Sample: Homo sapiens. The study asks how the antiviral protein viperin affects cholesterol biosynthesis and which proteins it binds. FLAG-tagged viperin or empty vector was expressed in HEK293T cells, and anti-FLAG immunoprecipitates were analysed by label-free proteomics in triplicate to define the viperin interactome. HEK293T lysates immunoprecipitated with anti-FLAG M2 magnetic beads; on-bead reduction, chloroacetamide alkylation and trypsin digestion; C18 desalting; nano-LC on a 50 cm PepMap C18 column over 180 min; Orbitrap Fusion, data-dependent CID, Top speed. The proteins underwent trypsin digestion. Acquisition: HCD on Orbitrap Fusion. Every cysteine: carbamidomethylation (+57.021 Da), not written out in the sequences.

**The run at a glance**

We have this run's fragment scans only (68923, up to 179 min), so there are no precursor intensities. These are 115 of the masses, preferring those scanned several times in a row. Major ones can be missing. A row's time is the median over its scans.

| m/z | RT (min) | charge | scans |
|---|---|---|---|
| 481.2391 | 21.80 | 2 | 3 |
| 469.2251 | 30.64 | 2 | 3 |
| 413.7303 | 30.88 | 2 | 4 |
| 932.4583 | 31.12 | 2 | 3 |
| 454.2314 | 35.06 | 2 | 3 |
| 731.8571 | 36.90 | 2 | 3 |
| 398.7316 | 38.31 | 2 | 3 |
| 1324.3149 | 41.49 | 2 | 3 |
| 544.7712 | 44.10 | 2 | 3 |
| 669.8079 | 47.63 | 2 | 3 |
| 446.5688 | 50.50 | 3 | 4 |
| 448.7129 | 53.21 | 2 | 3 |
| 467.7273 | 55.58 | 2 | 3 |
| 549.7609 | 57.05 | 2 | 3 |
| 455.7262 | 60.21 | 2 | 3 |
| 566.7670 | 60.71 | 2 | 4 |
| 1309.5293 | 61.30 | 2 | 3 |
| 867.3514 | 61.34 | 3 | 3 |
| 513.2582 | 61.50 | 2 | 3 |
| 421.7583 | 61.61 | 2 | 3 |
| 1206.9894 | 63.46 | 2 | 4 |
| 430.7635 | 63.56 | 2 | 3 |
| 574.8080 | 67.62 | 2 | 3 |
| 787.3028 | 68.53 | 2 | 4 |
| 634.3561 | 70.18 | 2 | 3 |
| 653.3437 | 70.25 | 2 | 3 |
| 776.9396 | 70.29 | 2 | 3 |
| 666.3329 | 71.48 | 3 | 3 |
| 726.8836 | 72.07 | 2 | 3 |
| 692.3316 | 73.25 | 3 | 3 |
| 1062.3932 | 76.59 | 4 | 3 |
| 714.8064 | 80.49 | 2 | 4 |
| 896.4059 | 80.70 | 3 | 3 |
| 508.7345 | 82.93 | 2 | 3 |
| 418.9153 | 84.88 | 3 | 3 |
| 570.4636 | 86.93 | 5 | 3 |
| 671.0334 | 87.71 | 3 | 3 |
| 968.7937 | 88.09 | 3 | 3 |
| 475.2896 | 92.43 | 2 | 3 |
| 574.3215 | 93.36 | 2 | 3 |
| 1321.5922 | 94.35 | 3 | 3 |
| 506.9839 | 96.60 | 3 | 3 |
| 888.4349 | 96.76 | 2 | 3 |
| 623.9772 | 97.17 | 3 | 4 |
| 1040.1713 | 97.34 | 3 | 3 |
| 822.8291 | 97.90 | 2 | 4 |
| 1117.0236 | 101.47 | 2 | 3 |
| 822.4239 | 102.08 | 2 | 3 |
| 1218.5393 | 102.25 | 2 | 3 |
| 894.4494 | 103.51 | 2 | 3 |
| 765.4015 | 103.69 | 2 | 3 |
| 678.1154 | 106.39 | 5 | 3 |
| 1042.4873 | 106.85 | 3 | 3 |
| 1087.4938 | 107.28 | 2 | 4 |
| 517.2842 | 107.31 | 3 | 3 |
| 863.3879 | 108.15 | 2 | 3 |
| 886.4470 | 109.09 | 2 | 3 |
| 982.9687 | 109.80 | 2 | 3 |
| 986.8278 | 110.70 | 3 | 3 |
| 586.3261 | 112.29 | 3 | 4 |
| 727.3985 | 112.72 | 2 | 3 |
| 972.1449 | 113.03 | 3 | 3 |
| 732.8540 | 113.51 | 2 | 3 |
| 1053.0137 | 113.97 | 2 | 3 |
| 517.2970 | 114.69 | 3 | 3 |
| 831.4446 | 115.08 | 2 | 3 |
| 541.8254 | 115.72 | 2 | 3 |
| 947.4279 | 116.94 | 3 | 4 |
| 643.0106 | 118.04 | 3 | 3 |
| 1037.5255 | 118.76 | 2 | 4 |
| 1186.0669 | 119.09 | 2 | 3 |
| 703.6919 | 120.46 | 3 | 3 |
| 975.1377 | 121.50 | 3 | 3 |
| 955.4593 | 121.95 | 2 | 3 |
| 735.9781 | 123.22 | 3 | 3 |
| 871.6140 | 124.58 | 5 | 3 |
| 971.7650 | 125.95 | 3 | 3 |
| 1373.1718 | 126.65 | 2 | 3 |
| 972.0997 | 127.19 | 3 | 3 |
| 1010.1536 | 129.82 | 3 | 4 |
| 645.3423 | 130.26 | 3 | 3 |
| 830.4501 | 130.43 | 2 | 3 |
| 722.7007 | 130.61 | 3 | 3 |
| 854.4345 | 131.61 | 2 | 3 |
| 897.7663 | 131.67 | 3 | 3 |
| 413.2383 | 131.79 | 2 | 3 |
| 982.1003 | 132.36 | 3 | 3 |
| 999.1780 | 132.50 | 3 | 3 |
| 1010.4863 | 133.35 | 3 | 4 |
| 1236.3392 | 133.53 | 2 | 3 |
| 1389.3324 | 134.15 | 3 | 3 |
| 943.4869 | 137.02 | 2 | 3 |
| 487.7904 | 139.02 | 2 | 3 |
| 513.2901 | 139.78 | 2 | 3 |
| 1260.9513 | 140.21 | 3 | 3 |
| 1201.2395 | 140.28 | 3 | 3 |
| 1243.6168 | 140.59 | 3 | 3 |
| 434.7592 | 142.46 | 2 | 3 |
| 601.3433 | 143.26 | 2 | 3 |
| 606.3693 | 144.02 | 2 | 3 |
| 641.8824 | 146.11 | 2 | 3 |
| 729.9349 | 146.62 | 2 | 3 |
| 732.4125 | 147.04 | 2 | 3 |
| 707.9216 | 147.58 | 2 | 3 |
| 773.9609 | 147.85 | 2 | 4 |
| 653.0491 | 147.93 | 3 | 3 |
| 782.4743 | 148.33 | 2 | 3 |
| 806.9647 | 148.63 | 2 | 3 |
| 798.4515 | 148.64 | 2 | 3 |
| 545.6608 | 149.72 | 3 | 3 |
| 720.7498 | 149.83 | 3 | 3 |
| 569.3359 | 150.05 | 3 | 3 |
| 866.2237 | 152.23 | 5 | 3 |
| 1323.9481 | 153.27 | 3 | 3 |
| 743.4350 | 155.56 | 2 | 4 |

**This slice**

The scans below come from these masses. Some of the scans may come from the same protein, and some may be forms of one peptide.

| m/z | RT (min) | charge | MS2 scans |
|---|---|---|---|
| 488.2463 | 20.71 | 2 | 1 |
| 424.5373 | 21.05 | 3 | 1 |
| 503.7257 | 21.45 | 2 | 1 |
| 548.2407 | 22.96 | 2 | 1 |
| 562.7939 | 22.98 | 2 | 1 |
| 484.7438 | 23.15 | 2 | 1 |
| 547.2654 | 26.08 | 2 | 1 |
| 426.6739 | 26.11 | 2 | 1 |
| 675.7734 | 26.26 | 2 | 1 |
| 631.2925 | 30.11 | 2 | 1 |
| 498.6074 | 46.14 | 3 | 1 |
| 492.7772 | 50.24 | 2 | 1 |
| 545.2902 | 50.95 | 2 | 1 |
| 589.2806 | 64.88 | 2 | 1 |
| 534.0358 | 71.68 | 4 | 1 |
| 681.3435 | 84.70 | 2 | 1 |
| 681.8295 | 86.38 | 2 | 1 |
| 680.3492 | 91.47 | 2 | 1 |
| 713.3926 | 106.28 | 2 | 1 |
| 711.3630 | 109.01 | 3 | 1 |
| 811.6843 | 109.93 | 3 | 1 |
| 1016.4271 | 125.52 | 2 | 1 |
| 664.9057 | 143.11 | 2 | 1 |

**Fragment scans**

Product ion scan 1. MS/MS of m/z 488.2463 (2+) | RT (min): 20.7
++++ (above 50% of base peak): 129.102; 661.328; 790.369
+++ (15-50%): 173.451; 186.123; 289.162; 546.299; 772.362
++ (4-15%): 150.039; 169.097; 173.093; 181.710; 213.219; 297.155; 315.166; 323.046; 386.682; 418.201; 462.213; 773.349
Candidates:
- GKEDKENR (0.99)
Source protein: E3 ubiquitin-protein ligase HUWE1 (HUWE1, Q7Z6Z7)
Fragment annotation:
mz,ion
790.369,y6
661.328,y5
546.299,y4
186.123,b2
289.162,y2
772.362,y6-H2O
386.682,y6-H2O²⁺
297.155,b3-H2O
315.166,b3
169.097,b2-NH3
773.349,y6-NH3
418.201,y3

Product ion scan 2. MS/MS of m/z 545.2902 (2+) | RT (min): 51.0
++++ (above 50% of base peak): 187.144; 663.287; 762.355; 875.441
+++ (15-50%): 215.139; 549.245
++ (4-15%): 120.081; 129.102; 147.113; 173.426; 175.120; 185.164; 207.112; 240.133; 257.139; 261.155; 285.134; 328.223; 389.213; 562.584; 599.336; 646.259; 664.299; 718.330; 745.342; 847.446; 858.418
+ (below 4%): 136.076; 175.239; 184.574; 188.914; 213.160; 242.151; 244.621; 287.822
Candidates:
- TLLVNCQNK (0.99)
Source protein: TBC1 domain family member 15 (TBC1D15, Q8TC07)
Fragment annotation:
mz,ion
187.144,a2
875.441,y7
762.355,y6
663.287,y5
215.139,b2
549.245,y4
129.102,y1-H2O
328.223,b3
185.164,LV-CO internal
646.259,y5-NH3
389.213,y3
261.155,y2
858.418,y7-NH3
147.113,y1
213.160,LV internal

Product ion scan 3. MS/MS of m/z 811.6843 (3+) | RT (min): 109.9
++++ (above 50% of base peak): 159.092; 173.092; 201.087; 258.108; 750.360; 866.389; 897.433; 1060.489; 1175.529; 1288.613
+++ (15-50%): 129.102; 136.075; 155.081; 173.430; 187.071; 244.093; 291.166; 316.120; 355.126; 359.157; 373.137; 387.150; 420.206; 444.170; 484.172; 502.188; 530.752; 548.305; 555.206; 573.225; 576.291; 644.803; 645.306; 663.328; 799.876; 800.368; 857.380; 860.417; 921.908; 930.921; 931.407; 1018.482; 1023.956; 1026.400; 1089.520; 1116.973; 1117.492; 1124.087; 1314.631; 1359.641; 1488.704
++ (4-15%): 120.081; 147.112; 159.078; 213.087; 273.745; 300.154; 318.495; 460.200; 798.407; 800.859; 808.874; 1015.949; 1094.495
Candidates:
- AEGEWEDQEALDYFSDKESGK (0.99)
Source protein: Bcl-2-associated transcription factor 1 (BCLAF1, Q9NYF8)
Fragment annotation:
mz,ion
201.087,b2
173.092,a2
1175.529,y10
750.360,y7
159.092,imm(W)
897.433,y8
258.108,b3
1060.489,y9
866.389,y15²⁺
1288.613,y11
1359.641,y12
1023.956,y17²⁺
548.305,y5
136.075,imm(Y)
373.137,EDQ internal
930.921,y16²⁺
291.166,y3
387.150,b4
921.908,y16-H2O²⁺
359.157,a4
573.225,b5
645.306,y11²⁺ isotope
1116.973,y19²⁺
800.368,y14-NH3²⁺
244.093,DQ internal
129.102,y1-H2O
187.071,EG internal
1488.704,y13
530.752,y9²⁺
444.170,DQEA internal
420.206,y4
857.380,y15-H2O²⁺
355.126,EDQ-H2O internal
663.328,y6
799.876,y14-H2O²⁺
644.803,y11²⁺
147.112,y1
120.081,imm(F)
808.874,y14²⁺
159.078,EG-CO internal
460.200,SDKE internal
300.154,ALD internal

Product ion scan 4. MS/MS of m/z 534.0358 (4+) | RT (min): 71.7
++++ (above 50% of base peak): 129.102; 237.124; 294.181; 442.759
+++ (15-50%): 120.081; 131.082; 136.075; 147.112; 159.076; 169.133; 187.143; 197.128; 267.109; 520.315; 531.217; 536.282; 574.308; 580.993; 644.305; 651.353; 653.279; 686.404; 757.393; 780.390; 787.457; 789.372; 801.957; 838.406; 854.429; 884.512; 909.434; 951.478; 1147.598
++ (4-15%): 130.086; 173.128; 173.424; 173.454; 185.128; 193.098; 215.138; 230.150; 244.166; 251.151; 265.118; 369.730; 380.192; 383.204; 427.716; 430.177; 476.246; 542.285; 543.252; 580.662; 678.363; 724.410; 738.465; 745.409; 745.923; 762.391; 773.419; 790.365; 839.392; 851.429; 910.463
Candidates:
- TYEHLITKPVLGKDEDFK (0.99)
Source protein: Bifunctional glutamate/proline--tRNA ligase (EPRS1, P07814)
Fragment annotation:
mz,ion
237.124,a2
129.102,y1-H2O
294.181,y2
838.406,y7
951.478,y8
644.305,b5
574.308,y10²⁺
1147.598,y10
147.112,y1
136.075,imm(Y)
801.957,y14²⁺
757.393,b6
653.279,y5
531.217,b4
120.081,imm(F)
580.993,y15³⁺ isotope
380.192,EHL internal
476.246,y8²⁺
580.662,y15³⁺
543.252,YEHL internal
130.086,y1-NH3
745.409,y13²⁺
542.285,b9²⁺
265.118,b2
383.204,y10³⁺

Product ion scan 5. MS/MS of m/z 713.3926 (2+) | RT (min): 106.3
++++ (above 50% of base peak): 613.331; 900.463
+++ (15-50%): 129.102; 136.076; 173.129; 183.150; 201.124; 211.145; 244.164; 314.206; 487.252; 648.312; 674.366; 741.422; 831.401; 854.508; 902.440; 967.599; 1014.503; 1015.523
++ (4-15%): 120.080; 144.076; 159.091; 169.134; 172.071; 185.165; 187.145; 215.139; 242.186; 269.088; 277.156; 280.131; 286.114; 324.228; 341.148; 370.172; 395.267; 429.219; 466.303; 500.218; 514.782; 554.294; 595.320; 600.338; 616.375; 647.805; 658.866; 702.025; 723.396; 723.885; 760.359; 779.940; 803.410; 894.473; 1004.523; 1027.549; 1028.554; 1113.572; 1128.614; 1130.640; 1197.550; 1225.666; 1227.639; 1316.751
Candidates:
- TVPLLAACLPQDK (0.99)
Source protein: tRNA-uridine aminocarboxypropyltransferase 2 (DTWD2, Q8NBA8)
Fragment annotation:
mz,ion
613.331,y11²⁺
1015.523,y9
487.252,y4
902.440,y8
173.129,a2
129.102,y1-H2O
201.124,b2
831.401,y7
1225.666,y11
324.228,PLL internal
600.338,y5
760.359,y6
1128.614,y10
341.148,PQD internal
395.267,PLLA internal
466.303,PLLAA internal

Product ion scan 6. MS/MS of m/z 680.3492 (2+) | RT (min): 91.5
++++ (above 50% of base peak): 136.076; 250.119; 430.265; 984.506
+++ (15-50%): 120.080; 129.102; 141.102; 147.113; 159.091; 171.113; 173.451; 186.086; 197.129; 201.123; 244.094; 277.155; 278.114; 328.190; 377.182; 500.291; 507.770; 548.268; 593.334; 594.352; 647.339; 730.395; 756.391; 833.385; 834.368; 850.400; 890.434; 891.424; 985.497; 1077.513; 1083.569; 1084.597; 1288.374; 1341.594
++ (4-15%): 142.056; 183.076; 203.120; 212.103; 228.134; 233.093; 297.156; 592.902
Candidates:
- VALWNEVDGQTK (0.80)
- another sequence or form (0.20)
Source protein: WD repeat-containing protein 44 (WDR44, Q5JSH3), if the peptide is right
Fragment annotation:
mz,ion
129.102,y1-H2O
159.091,imm(W)
171.113,b2
147.113,y1
548.268,y5
890.434,y8
647.339,y6

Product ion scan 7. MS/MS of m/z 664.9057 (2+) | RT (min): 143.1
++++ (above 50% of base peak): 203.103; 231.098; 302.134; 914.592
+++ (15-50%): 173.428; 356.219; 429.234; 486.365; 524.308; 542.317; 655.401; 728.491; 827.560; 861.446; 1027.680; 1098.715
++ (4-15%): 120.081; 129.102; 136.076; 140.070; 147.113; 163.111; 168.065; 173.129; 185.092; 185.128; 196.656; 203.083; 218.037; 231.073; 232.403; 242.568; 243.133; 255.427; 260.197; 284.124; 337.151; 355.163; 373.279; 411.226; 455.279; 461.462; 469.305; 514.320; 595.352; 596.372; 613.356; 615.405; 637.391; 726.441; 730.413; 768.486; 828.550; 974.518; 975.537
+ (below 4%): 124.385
Candidates:
- TEALSVIELLLK (0.99)
Source protein: Proteasome adapter and scaffold protein ECM29 (ECPAS, Q5VYK3)
Fragment annotation:
mz,ion
231.098,b2
914.592,y8
302.134,b3
203.103,a2
1098.715,y10
1027.680,y9
728.491,y6
827.560,y7
356.219,IEL internal
486.365,y4
429.234,SVIE internal
615.405,y5
373.279,y3
260.197,y2
147.113,y1
243.133,IE internal
185.128,AL internal
284.124,b3-H2O
469.305,IELL internal
129.102,y1-H2O

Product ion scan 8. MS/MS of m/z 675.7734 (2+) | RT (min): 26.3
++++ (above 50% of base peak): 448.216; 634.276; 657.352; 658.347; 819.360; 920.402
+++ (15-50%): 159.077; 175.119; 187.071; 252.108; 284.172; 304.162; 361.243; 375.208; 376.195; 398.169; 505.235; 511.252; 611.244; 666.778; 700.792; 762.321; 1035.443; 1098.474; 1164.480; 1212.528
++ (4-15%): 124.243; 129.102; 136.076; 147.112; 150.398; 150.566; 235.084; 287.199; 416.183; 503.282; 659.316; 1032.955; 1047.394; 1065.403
Candidates:
- GEEDTGQEEGGSR (0.99)
Source protein: E3 ubiquitin-protein ligase HUWE1 (HUWE1, Q7Z6Z7)
Fragment annotation:
mz,ion
819.360,y8
920.402,y9
634.276,y6
187.071,b2
1035.443,y10
505.235,y5
175.119,y1
376.195,y4
159.077,a2
1164.480,y11
666.778,parent-H2O²⁺

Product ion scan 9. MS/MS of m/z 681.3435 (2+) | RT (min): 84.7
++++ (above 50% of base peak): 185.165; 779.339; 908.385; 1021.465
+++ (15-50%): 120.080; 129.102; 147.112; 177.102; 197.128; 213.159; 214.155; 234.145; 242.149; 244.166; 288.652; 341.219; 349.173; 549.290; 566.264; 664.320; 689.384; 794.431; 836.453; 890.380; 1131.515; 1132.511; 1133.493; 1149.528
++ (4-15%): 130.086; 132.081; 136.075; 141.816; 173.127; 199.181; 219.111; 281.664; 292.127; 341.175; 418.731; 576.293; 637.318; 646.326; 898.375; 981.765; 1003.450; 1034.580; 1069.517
Candidates:
- VLQLEDDSLDSK (0.99)
Source protein: WD repeat-containing protein 44 (WDR44, Q5JSH3)
Fragment annotation:
mz,ion
1021.465,y9
908.385,y8
185.165,a2
779.339,y7
1132.511,y10-NH3
566.264,y10-H2O²⁺
341.219,b3
549.290,y5
234.145,y2
349.173,y3
213.159,b2
129.102,y1-H2O
242.149,LQ internal
1149.528,y10
890.380,y8-H2O
1131.515,y10-H2O
664.320,y6
214.155,LQ-CO internal
147.112,y1
1003.450,y9-H2O
130.086,y1-NH3

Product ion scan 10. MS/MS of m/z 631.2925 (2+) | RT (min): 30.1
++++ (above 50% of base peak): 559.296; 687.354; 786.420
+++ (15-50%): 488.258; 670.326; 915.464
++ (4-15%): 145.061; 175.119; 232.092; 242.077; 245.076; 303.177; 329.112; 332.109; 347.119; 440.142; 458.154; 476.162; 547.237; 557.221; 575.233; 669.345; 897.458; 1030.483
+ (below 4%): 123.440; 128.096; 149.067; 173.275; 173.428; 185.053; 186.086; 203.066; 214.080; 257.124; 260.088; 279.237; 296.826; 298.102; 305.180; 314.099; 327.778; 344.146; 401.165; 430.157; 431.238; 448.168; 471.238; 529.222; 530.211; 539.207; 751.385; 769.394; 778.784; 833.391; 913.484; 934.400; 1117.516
Candidates:
- MCDPAKGAAGQR (0.90)
Source protein: Proteasome adapter and scaffold protein ECM29 (ECPAS, Q5VYK3)
Fragment annotation:
mz,ion
559.296,y6
175.119,y1
303.177,y2
431.238,y4

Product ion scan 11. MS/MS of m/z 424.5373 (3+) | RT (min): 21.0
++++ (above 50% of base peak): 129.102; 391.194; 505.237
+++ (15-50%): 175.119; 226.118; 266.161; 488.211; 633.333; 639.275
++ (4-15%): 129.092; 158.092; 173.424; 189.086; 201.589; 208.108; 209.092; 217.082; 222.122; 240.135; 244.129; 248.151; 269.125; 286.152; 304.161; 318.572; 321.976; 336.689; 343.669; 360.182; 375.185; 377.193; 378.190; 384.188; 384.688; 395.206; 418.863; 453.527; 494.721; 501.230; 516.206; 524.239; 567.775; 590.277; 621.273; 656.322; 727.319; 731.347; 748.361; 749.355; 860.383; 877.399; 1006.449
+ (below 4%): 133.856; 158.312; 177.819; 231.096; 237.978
Candidates:
- HKEEDKNSER (0.99)
Source protein: Bcl-2-associated transcription factor 1 (BCLAF1, Q9NYF8)
Fragment annotation:
mz,ion
505.237,y4
391.194,y3
175.119,y1
488.211,y4-NH3
266.161,b2
633.333,y5
639.275,b5
377.193,b3-H2O
877.399,y7
418.863,parent-NH3³⁺
375.185,b6-H2O²⁺
304.161,y2
567.775,y9²⁺
748.361,y6
248.151,b2-H2O
1006.449,y8
749.355,b6-H2O
244.129,DK internal
494.721,y8-H2O²⁺
286.152,y2-H2O
395.206,b3
860.383,y7-NH3
384.188,b6²⁺
189.086,SE-CO internal
158.092,y1-NH3
217.082,SE internal

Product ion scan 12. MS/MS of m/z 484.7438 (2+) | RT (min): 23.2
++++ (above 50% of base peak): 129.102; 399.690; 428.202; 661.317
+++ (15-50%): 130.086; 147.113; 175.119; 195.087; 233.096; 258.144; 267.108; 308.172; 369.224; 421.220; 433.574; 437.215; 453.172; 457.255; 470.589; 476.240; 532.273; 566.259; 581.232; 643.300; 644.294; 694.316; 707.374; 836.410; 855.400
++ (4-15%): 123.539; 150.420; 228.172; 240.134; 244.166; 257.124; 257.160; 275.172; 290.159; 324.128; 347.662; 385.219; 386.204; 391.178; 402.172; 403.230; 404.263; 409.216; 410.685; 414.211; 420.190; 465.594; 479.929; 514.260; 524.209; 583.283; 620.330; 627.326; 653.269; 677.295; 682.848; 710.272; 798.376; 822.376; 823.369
Candidates:
- LGHEEQQK (0.99)
Source protein: Reticulocalbin-2 (RCN2, Q14257)
Fragment annotation:
mz,ion
399.690,y6²⁺
661.317,y5
129.102,y1-H2O
428.202,y7²⁺
147.113,y1
308.172,b3
855.400,y7
694.316,b6
566.259,b5
532.273,y4
258.144,y2-NH3
644.294,y5-NH3
130.086,y1-NH3
195.087,GH internal
267.108,HE internal
437.215,b4
453.172,GHEE internal
643.300,y5-H2O
798.376,y6
257.160,y2-H2O
386.204,y3-NH3
524.209,HEEQ internal
385.219,y3-H2O
514.260,y4-H2O
677.295,b6-NH3
391.178,y6-NH3²⁺
290.159,b3-H2O
822.376,b7
403.230,y3
347.662,b6²⁺
275.172,y2
257.124,QQ internal

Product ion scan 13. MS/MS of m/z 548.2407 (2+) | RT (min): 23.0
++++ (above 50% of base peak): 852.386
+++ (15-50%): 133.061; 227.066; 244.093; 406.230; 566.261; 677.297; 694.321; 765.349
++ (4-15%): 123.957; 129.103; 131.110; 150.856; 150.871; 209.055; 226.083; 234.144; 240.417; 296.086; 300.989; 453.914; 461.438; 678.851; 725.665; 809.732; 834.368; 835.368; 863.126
Candidates:
- DQSAQCTASK (0.99)
Source protein: E3 ubiquitin-protein ligase HUWE1 (HUWE1, Q7Z6Z7)
Fragment annotation:
mz,ion
852.386,y8
765.349,y7
244.093,b2
694.321,y6
566.261,y5
677.297,y6-NH3
227.066,b2-NH3
406.230,y4
234.144,y2
835.368,y8-NH3
834.368,y8-H2O
226.083,b2-H2O
129.103,y1-H2O

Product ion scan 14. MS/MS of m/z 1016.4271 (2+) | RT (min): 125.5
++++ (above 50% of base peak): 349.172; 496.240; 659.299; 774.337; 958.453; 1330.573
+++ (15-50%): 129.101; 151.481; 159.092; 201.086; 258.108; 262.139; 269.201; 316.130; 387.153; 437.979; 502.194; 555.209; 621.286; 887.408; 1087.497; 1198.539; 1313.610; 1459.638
Relative to scan 3, this peptide measures about 401.19 Da lighter. The peaks in common include scan 3's b2, b3 and b4. Moved by the same mass: scan 3's y6 to 262.139 (y2 here), y7 to 349.172 (y3 here), y8 to 496.240 (y4 here), y9 to 659.299 (y5 here), y10 to 774.337 (y6 here).
Candidates:
- AEGEWEDQEALDYFSDK (0.99)
Source protein: Bcl-2-associated transcription factor 1 (BCLAF1, Q9NYF8)
Fragment annotation:
mz,ion
774.337,y6
958.453,y8
659.299,y5
1330.573,y11
496.240,y4
349.172,y3
201.086,b2
1087.497,y9
159.092,imm(W)
1459.638,y12
887.408,y7
387.153,b4
258.108,b3
262.139,y2
1198.539,y10-NH3
316.130,EW internal
555.209,b5-H2O
502.194,EGEW internal
129.101,y1-H2O

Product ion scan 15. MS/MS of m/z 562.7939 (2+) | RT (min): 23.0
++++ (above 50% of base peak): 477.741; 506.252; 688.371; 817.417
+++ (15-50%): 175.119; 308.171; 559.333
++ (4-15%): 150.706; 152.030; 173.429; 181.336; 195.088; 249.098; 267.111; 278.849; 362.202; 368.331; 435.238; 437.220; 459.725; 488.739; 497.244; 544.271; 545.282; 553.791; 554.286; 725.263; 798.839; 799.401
Relative to scan 12, the neutral mass is about 156.10 Da heavier. Shared peaks include scan 12's b3 and b4. Moved by the same mass, divided by the ion's charge: that scan's y3 to 559.333 (y4 here), y4 to 688.371 (y5 here), y5 to 817.417 (y6 here), y6²⁺ to 477.741 (y7²⁺ here), y7²⁺ to 506.252 (y8²⁺ here).
Candidates:
- LGHEEQQKR (0.99)
Source protein: Reticulocalbin-2 (RCN2, Q14257)
Fragment annotation:
mz,ion
477.741,y7²⁺
817.417,y6
506.252,y8²⁺
688.371,y5
308.171,b3
175.119,y1
559.333,y4
553.791,parent-H2O²⁺
554.286,parent-NH3²⁺
437.220,b4
799.401,y6-H2O
195.088,GH internal
267.111,HE internal
497.244,y8-H2O²⁺
249.098,HE-H2O internal

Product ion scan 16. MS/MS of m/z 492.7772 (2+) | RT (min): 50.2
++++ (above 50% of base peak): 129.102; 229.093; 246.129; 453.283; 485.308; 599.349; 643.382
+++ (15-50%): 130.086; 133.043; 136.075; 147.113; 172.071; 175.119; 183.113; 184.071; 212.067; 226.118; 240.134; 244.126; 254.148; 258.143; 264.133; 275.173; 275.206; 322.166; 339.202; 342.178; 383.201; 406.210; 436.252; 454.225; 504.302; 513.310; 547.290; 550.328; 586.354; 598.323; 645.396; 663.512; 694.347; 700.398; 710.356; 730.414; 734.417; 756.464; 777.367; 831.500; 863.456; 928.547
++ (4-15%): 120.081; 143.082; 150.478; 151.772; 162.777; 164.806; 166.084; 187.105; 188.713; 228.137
Candidates:
- NNLGTPLQK (0.99)
Source protein: G patch domain-containing protein 8 (GPATCH8, Q9UKJ3)
Fragment annotation:
mz,ion
129.102,y1-H2O
485.308,y4
643.382,y6
229.093,b2
756.464,y7
147.113,y1
212.067,b2-NH3
339.202,PLQ internal
275.173,y2
258.143,y2-NH3
586.354,y5
342.178,b3
130.086,y1-NH3
Probable co-eluting peptide: KNPLPPSVGVVDKK, 3+, precursor 493.30. Ions: y2 275.206, b4 453.283, y6 645.396, b7 734.417, y8 831.500, y9 928.547

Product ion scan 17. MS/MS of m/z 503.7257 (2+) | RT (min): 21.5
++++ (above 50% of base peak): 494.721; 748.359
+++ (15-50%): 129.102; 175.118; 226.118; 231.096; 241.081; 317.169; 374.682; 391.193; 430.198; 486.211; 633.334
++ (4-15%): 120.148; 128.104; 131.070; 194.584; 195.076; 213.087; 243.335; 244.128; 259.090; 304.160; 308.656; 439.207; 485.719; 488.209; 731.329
Compared with scan 11, the neutral mass is about 265.15 Da lighter. Shared peaks include that scan's y1, y2, y3, y5 and y6.
Candidates:
- EEDKNSER (0.99)
Source protein: Bcl-2-associated transcription factor 1 (BCLAF1, Q9NYF8)
Fragment annotation:
mz,ion
494.721,parent-H2O²⁺
748.359,y6
391.193,y3
633.334,y5
175.118,y1
430.198,y7-H2O²⁺
374.682,y6²⁺
317.169,y5²⁺
241.081,b2-H2O
231.096,a2
488.209,y4-NH3
244.128,DK internal
308.656,y5-NH3²⁺
731.329,y6-NH3
439.207,y7²⁺
304.160,y2
259.090,b2

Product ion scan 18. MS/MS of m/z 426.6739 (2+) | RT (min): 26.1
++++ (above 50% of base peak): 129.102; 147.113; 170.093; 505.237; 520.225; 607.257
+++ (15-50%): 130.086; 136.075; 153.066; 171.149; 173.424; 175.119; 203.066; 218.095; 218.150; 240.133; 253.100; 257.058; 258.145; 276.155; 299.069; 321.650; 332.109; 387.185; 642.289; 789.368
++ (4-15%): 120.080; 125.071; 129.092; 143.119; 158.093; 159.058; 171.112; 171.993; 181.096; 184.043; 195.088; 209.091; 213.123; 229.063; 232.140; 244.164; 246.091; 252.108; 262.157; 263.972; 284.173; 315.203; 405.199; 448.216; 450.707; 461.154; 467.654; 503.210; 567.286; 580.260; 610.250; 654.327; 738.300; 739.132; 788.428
Candidates:
- NMSDEEK (0.99)
Source protein: Tetratricopeptide repeat protein 1 (TTC1, Q99614)
Fragment annotation:
mz,ion
607.257,y5
129.102,y1-H2O
147.113,y1
520.225,y4
258.145,y2-H2O
387.185,y3-H2O
276.155,y2
130.086,y1-NH3
218.095,a2
332.109,SDE internal
405.199,y3
738.300,y6
229.063,b2-NH3
461.154,SDEE internal
246.091,b2

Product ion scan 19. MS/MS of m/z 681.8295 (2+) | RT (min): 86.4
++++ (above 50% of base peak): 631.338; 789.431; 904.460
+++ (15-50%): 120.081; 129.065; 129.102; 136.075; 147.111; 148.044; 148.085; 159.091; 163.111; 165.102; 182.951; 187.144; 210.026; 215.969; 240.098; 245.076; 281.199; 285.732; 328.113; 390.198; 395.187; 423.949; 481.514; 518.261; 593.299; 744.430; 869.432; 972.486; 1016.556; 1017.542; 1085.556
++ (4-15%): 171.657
Candidates:
- EDTICLLQNEK (0.99)
Source protein: Golgin subfamily A member 3 (GOLGA3, Q08378)
Fragment annotation:
mz,ion
904.460,y7
631.338,y5
744.430,y6
129.102,y1-H2O
328.113,b3-H2O
390.198,y3
518.261,y4
1017.542,y8
245.076,b2
147.111,y1

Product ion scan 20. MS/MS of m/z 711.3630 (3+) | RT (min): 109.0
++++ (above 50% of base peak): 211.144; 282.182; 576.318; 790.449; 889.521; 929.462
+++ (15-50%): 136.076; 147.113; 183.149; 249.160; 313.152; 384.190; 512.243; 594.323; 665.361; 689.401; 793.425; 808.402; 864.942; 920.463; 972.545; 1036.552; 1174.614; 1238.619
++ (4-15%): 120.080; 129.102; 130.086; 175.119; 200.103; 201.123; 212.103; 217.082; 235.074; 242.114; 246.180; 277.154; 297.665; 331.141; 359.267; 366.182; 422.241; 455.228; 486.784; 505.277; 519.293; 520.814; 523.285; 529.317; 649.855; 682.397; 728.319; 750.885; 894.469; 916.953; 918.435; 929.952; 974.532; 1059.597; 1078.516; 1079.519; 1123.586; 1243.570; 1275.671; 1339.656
Candidates:
- PLAPVCGDTTGSSVTLGCLVK (0.99)
Fragment annotation:
mz,ion
790.449,y7
576.318,y5
889.521,y8
282.182,b3
211.144,b2
689.401,y6
183.149,a2
147.113,y1
331.141,LGC internal
523.285,y10-H2O²⁺
916.953,y18-H2O²⁺
129.102,y1-H2O
246.180,y2
201.123,VT internal
519.293,y4
359.267,y3
130.086,y1-NH3
1243.570,b13
217.082,DT internal

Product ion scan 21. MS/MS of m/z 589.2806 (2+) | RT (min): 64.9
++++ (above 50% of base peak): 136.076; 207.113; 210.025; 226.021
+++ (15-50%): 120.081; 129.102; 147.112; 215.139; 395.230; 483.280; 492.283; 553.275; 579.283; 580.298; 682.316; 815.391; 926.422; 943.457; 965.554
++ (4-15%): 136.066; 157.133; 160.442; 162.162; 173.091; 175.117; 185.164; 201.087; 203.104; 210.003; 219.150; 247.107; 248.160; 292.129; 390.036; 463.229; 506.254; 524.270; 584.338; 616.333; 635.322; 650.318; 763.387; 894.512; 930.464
Candidates:
- AYQYQEFTK (0.99)
Source protein: G patch domain-containing protein 2 (GPATCH2, Q9NW75)
Fragment annotation:
mz,ion
136.076,imm(Y)
207.113,a2
120.081,imm(F)
815.391,y6
943.457,y7
926.422,y7-NH3
129.102,y1-H2O
147.112,y1
395.230,y3
524.270,y4
463.229,y7-H2O²⁺
248.160,y2
506.254,y4-H2O

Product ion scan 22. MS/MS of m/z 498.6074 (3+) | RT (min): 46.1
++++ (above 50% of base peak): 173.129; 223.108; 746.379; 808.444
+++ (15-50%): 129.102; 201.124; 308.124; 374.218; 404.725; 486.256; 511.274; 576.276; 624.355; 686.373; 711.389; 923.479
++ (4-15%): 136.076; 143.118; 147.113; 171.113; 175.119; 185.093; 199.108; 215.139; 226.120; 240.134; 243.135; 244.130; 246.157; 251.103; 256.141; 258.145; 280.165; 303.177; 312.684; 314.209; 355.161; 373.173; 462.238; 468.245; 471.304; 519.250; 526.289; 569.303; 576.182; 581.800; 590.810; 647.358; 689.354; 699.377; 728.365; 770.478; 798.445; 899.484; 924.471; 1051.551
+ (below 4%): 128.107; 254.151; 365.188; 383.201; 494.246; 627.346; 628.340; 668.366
Candidates:
- SILEKDPSIHQAR (0.99)
Source protein: Tetratricopeptide repeat protein 1 (TTC1, Q99614)
Fragment annotation:
mz,ion
808.444,y7
173.129,a2
511.274,y4
404.725,y7²⁺
201.124,b2
711.389,y6
923.479,y8
486.256,LEKD internal
374.218,y3
686.373,b6
624.355,y5
526.289,y9²⁺
240.134,EK-H2O internal
256.141,y4²⁺
647.358,y11²⁺
175.119,y1
215.139,LE-CO internal
581.800,y10-H2O²⁺
373.173,EKD internal
243.135,LE internal
462.238,y8²⁺
246.157,y2
590.810,y10²⁺
355.161,EKD-H2O internal
314.209,b3
244.130,KD internal
258.145,EK internal
312.684,y5²⁺
1051.551,y9
185.093,PS internal
494.246,y4-NH3
668.366,b6-H2O

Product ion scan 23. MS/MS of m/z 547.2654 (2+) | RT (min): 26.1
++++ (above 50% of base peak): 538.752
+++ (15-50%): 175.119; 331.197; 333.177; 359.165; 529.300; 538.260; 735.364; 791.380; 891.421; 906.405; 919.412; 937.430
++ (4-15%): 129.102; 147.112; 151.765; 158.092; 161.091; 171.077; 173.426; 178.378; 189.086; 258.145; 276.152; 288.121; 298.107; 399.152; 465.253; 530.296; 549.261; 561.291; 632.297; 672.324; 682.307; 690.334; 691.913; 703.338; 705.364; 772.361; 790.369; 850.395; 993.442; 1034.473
Candidates:
- RSDSVSASER (0.99)
Source protein: 17S U2 SnRNP complex component HTATSF1 (HTATSF1, O43719)
Fragment annotation:
mz,ion
538.752,parent-NH3²⁺
735.364,y7
175.119,y1
538.260,parent-H2O²⁺
359.165,b3
919.412,b9
937.430,y9
891.421,a9
790.369,b8
703.338,b7
850.395,y8
158.092,y1-NH3
549.261,y5
632.297,b6
258.145,VSA internal
772.361,b8-H2O
288.121,ASE internal
Probable co-eluting peptide: TSDTETEPSK, 2+, precursor 547.75. Ions: y1 147.112, b2 189.086, y3 331.197, y5 561.291, y6 690.334, y7 791.380, y8 906.405, y9 993.442

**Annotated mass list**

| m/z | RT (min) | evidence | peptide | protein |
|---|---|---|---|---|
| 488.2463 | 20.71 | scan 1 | GKEDKENR | HUWE1 |
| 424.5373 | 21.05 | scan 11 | HKEEDKNSER | BCLAF1 |
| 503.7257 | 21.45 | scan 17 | EEDKNSER | BCLAF1 |
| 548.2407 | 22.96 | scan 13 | DQSAQCTASK | HUWE1 |
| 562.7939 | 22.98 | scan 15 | LGHEEQQKR | RCN2 |
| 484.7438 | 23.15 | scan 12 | LGHEEQQK | RCN2 |
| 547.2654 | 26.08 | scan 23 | RSDSVSASER | HTATSF1 |
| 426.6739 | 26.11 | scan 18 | NMSDEEK | TTC1 |
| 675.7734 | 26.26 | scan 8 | GEEDTGQEEGGSR | HUWE1 |
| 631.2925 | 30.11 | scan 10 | MCDPAKGAAGQR | ECPAS |
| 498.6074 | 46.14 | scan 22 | SILEKDPSIHQAR | TTC1 |
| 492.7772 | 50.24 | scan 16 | NNLGTPLQK | GPATCH8 |
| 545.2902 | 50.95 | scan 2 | TLLVNCQNK | TBC1D15 |
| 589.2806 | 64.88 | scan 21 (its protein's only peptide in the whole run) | AYQYQEFTK | GPATCH2 (rests on one peptide) |
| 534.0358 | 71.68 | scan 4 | TYEHLITKPVLGKDEDFK | EPRS1 |
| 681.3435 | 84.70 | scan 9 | VLQLEDDSLDSK | WDR44 |
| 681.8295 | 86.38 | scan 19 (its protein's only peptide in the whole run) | EDTICLLQNEK | GOLGA3 (rests on one peptide) |
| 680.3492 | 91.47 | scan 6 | VALWNEVDGQTK (uncertain) | WDR44, if the peptide is right |
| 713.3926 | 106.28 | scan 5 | TVPLLAACLPQDK | DTWD2 |
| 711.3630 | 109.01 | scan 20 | PLAPVCGDTTGSSVTLGCLVK | - |
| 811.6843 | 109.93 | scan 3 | AEGEWEDQEALDYFSDKESGK | BCLAF1 |
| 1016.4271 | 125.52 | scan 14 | AEGEWEDQEALDYFSDK | BCLAF1 |
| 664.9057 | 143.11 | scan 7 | TEALSVIELLLK | ECPAS |

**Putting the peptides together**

- Scans 1, 8 and 13: 3 peptides of E3 ubiquitin-protein ligase HUWE1 (HUWE1, Q7Z6Z7). These scans cover residues 1300-1312 and 2708-2725 of its 4374 residues.
- Scans 3, 11, 14 and 17: 4 peptides of Bcl-2-associated transcription factor 1 (BCLAF1, Q9NYF8). These scans cover residues 371-391 and 478-487 of its 920 residues.
- Scans 7 and 10: 2 peptides of Proteasome adapter and scaffold protein ECM29 (ECPAS, Q5VYK3). These scans cover residues 1238-1249 and 1785-1796 of its 1845 residues.
- Scans 12 and 15: 2 peptides of Reticulocalbin-2 (RCN2, Q14257). These scans cover residues 57-65 of its 317 residues.
- Scans 18 and 22: 2 peptides of Tetratricopeptide repeat protein 1 (TTC1, Q99614). These scans cover residues 103-109 and 214-226 of its 292 residues.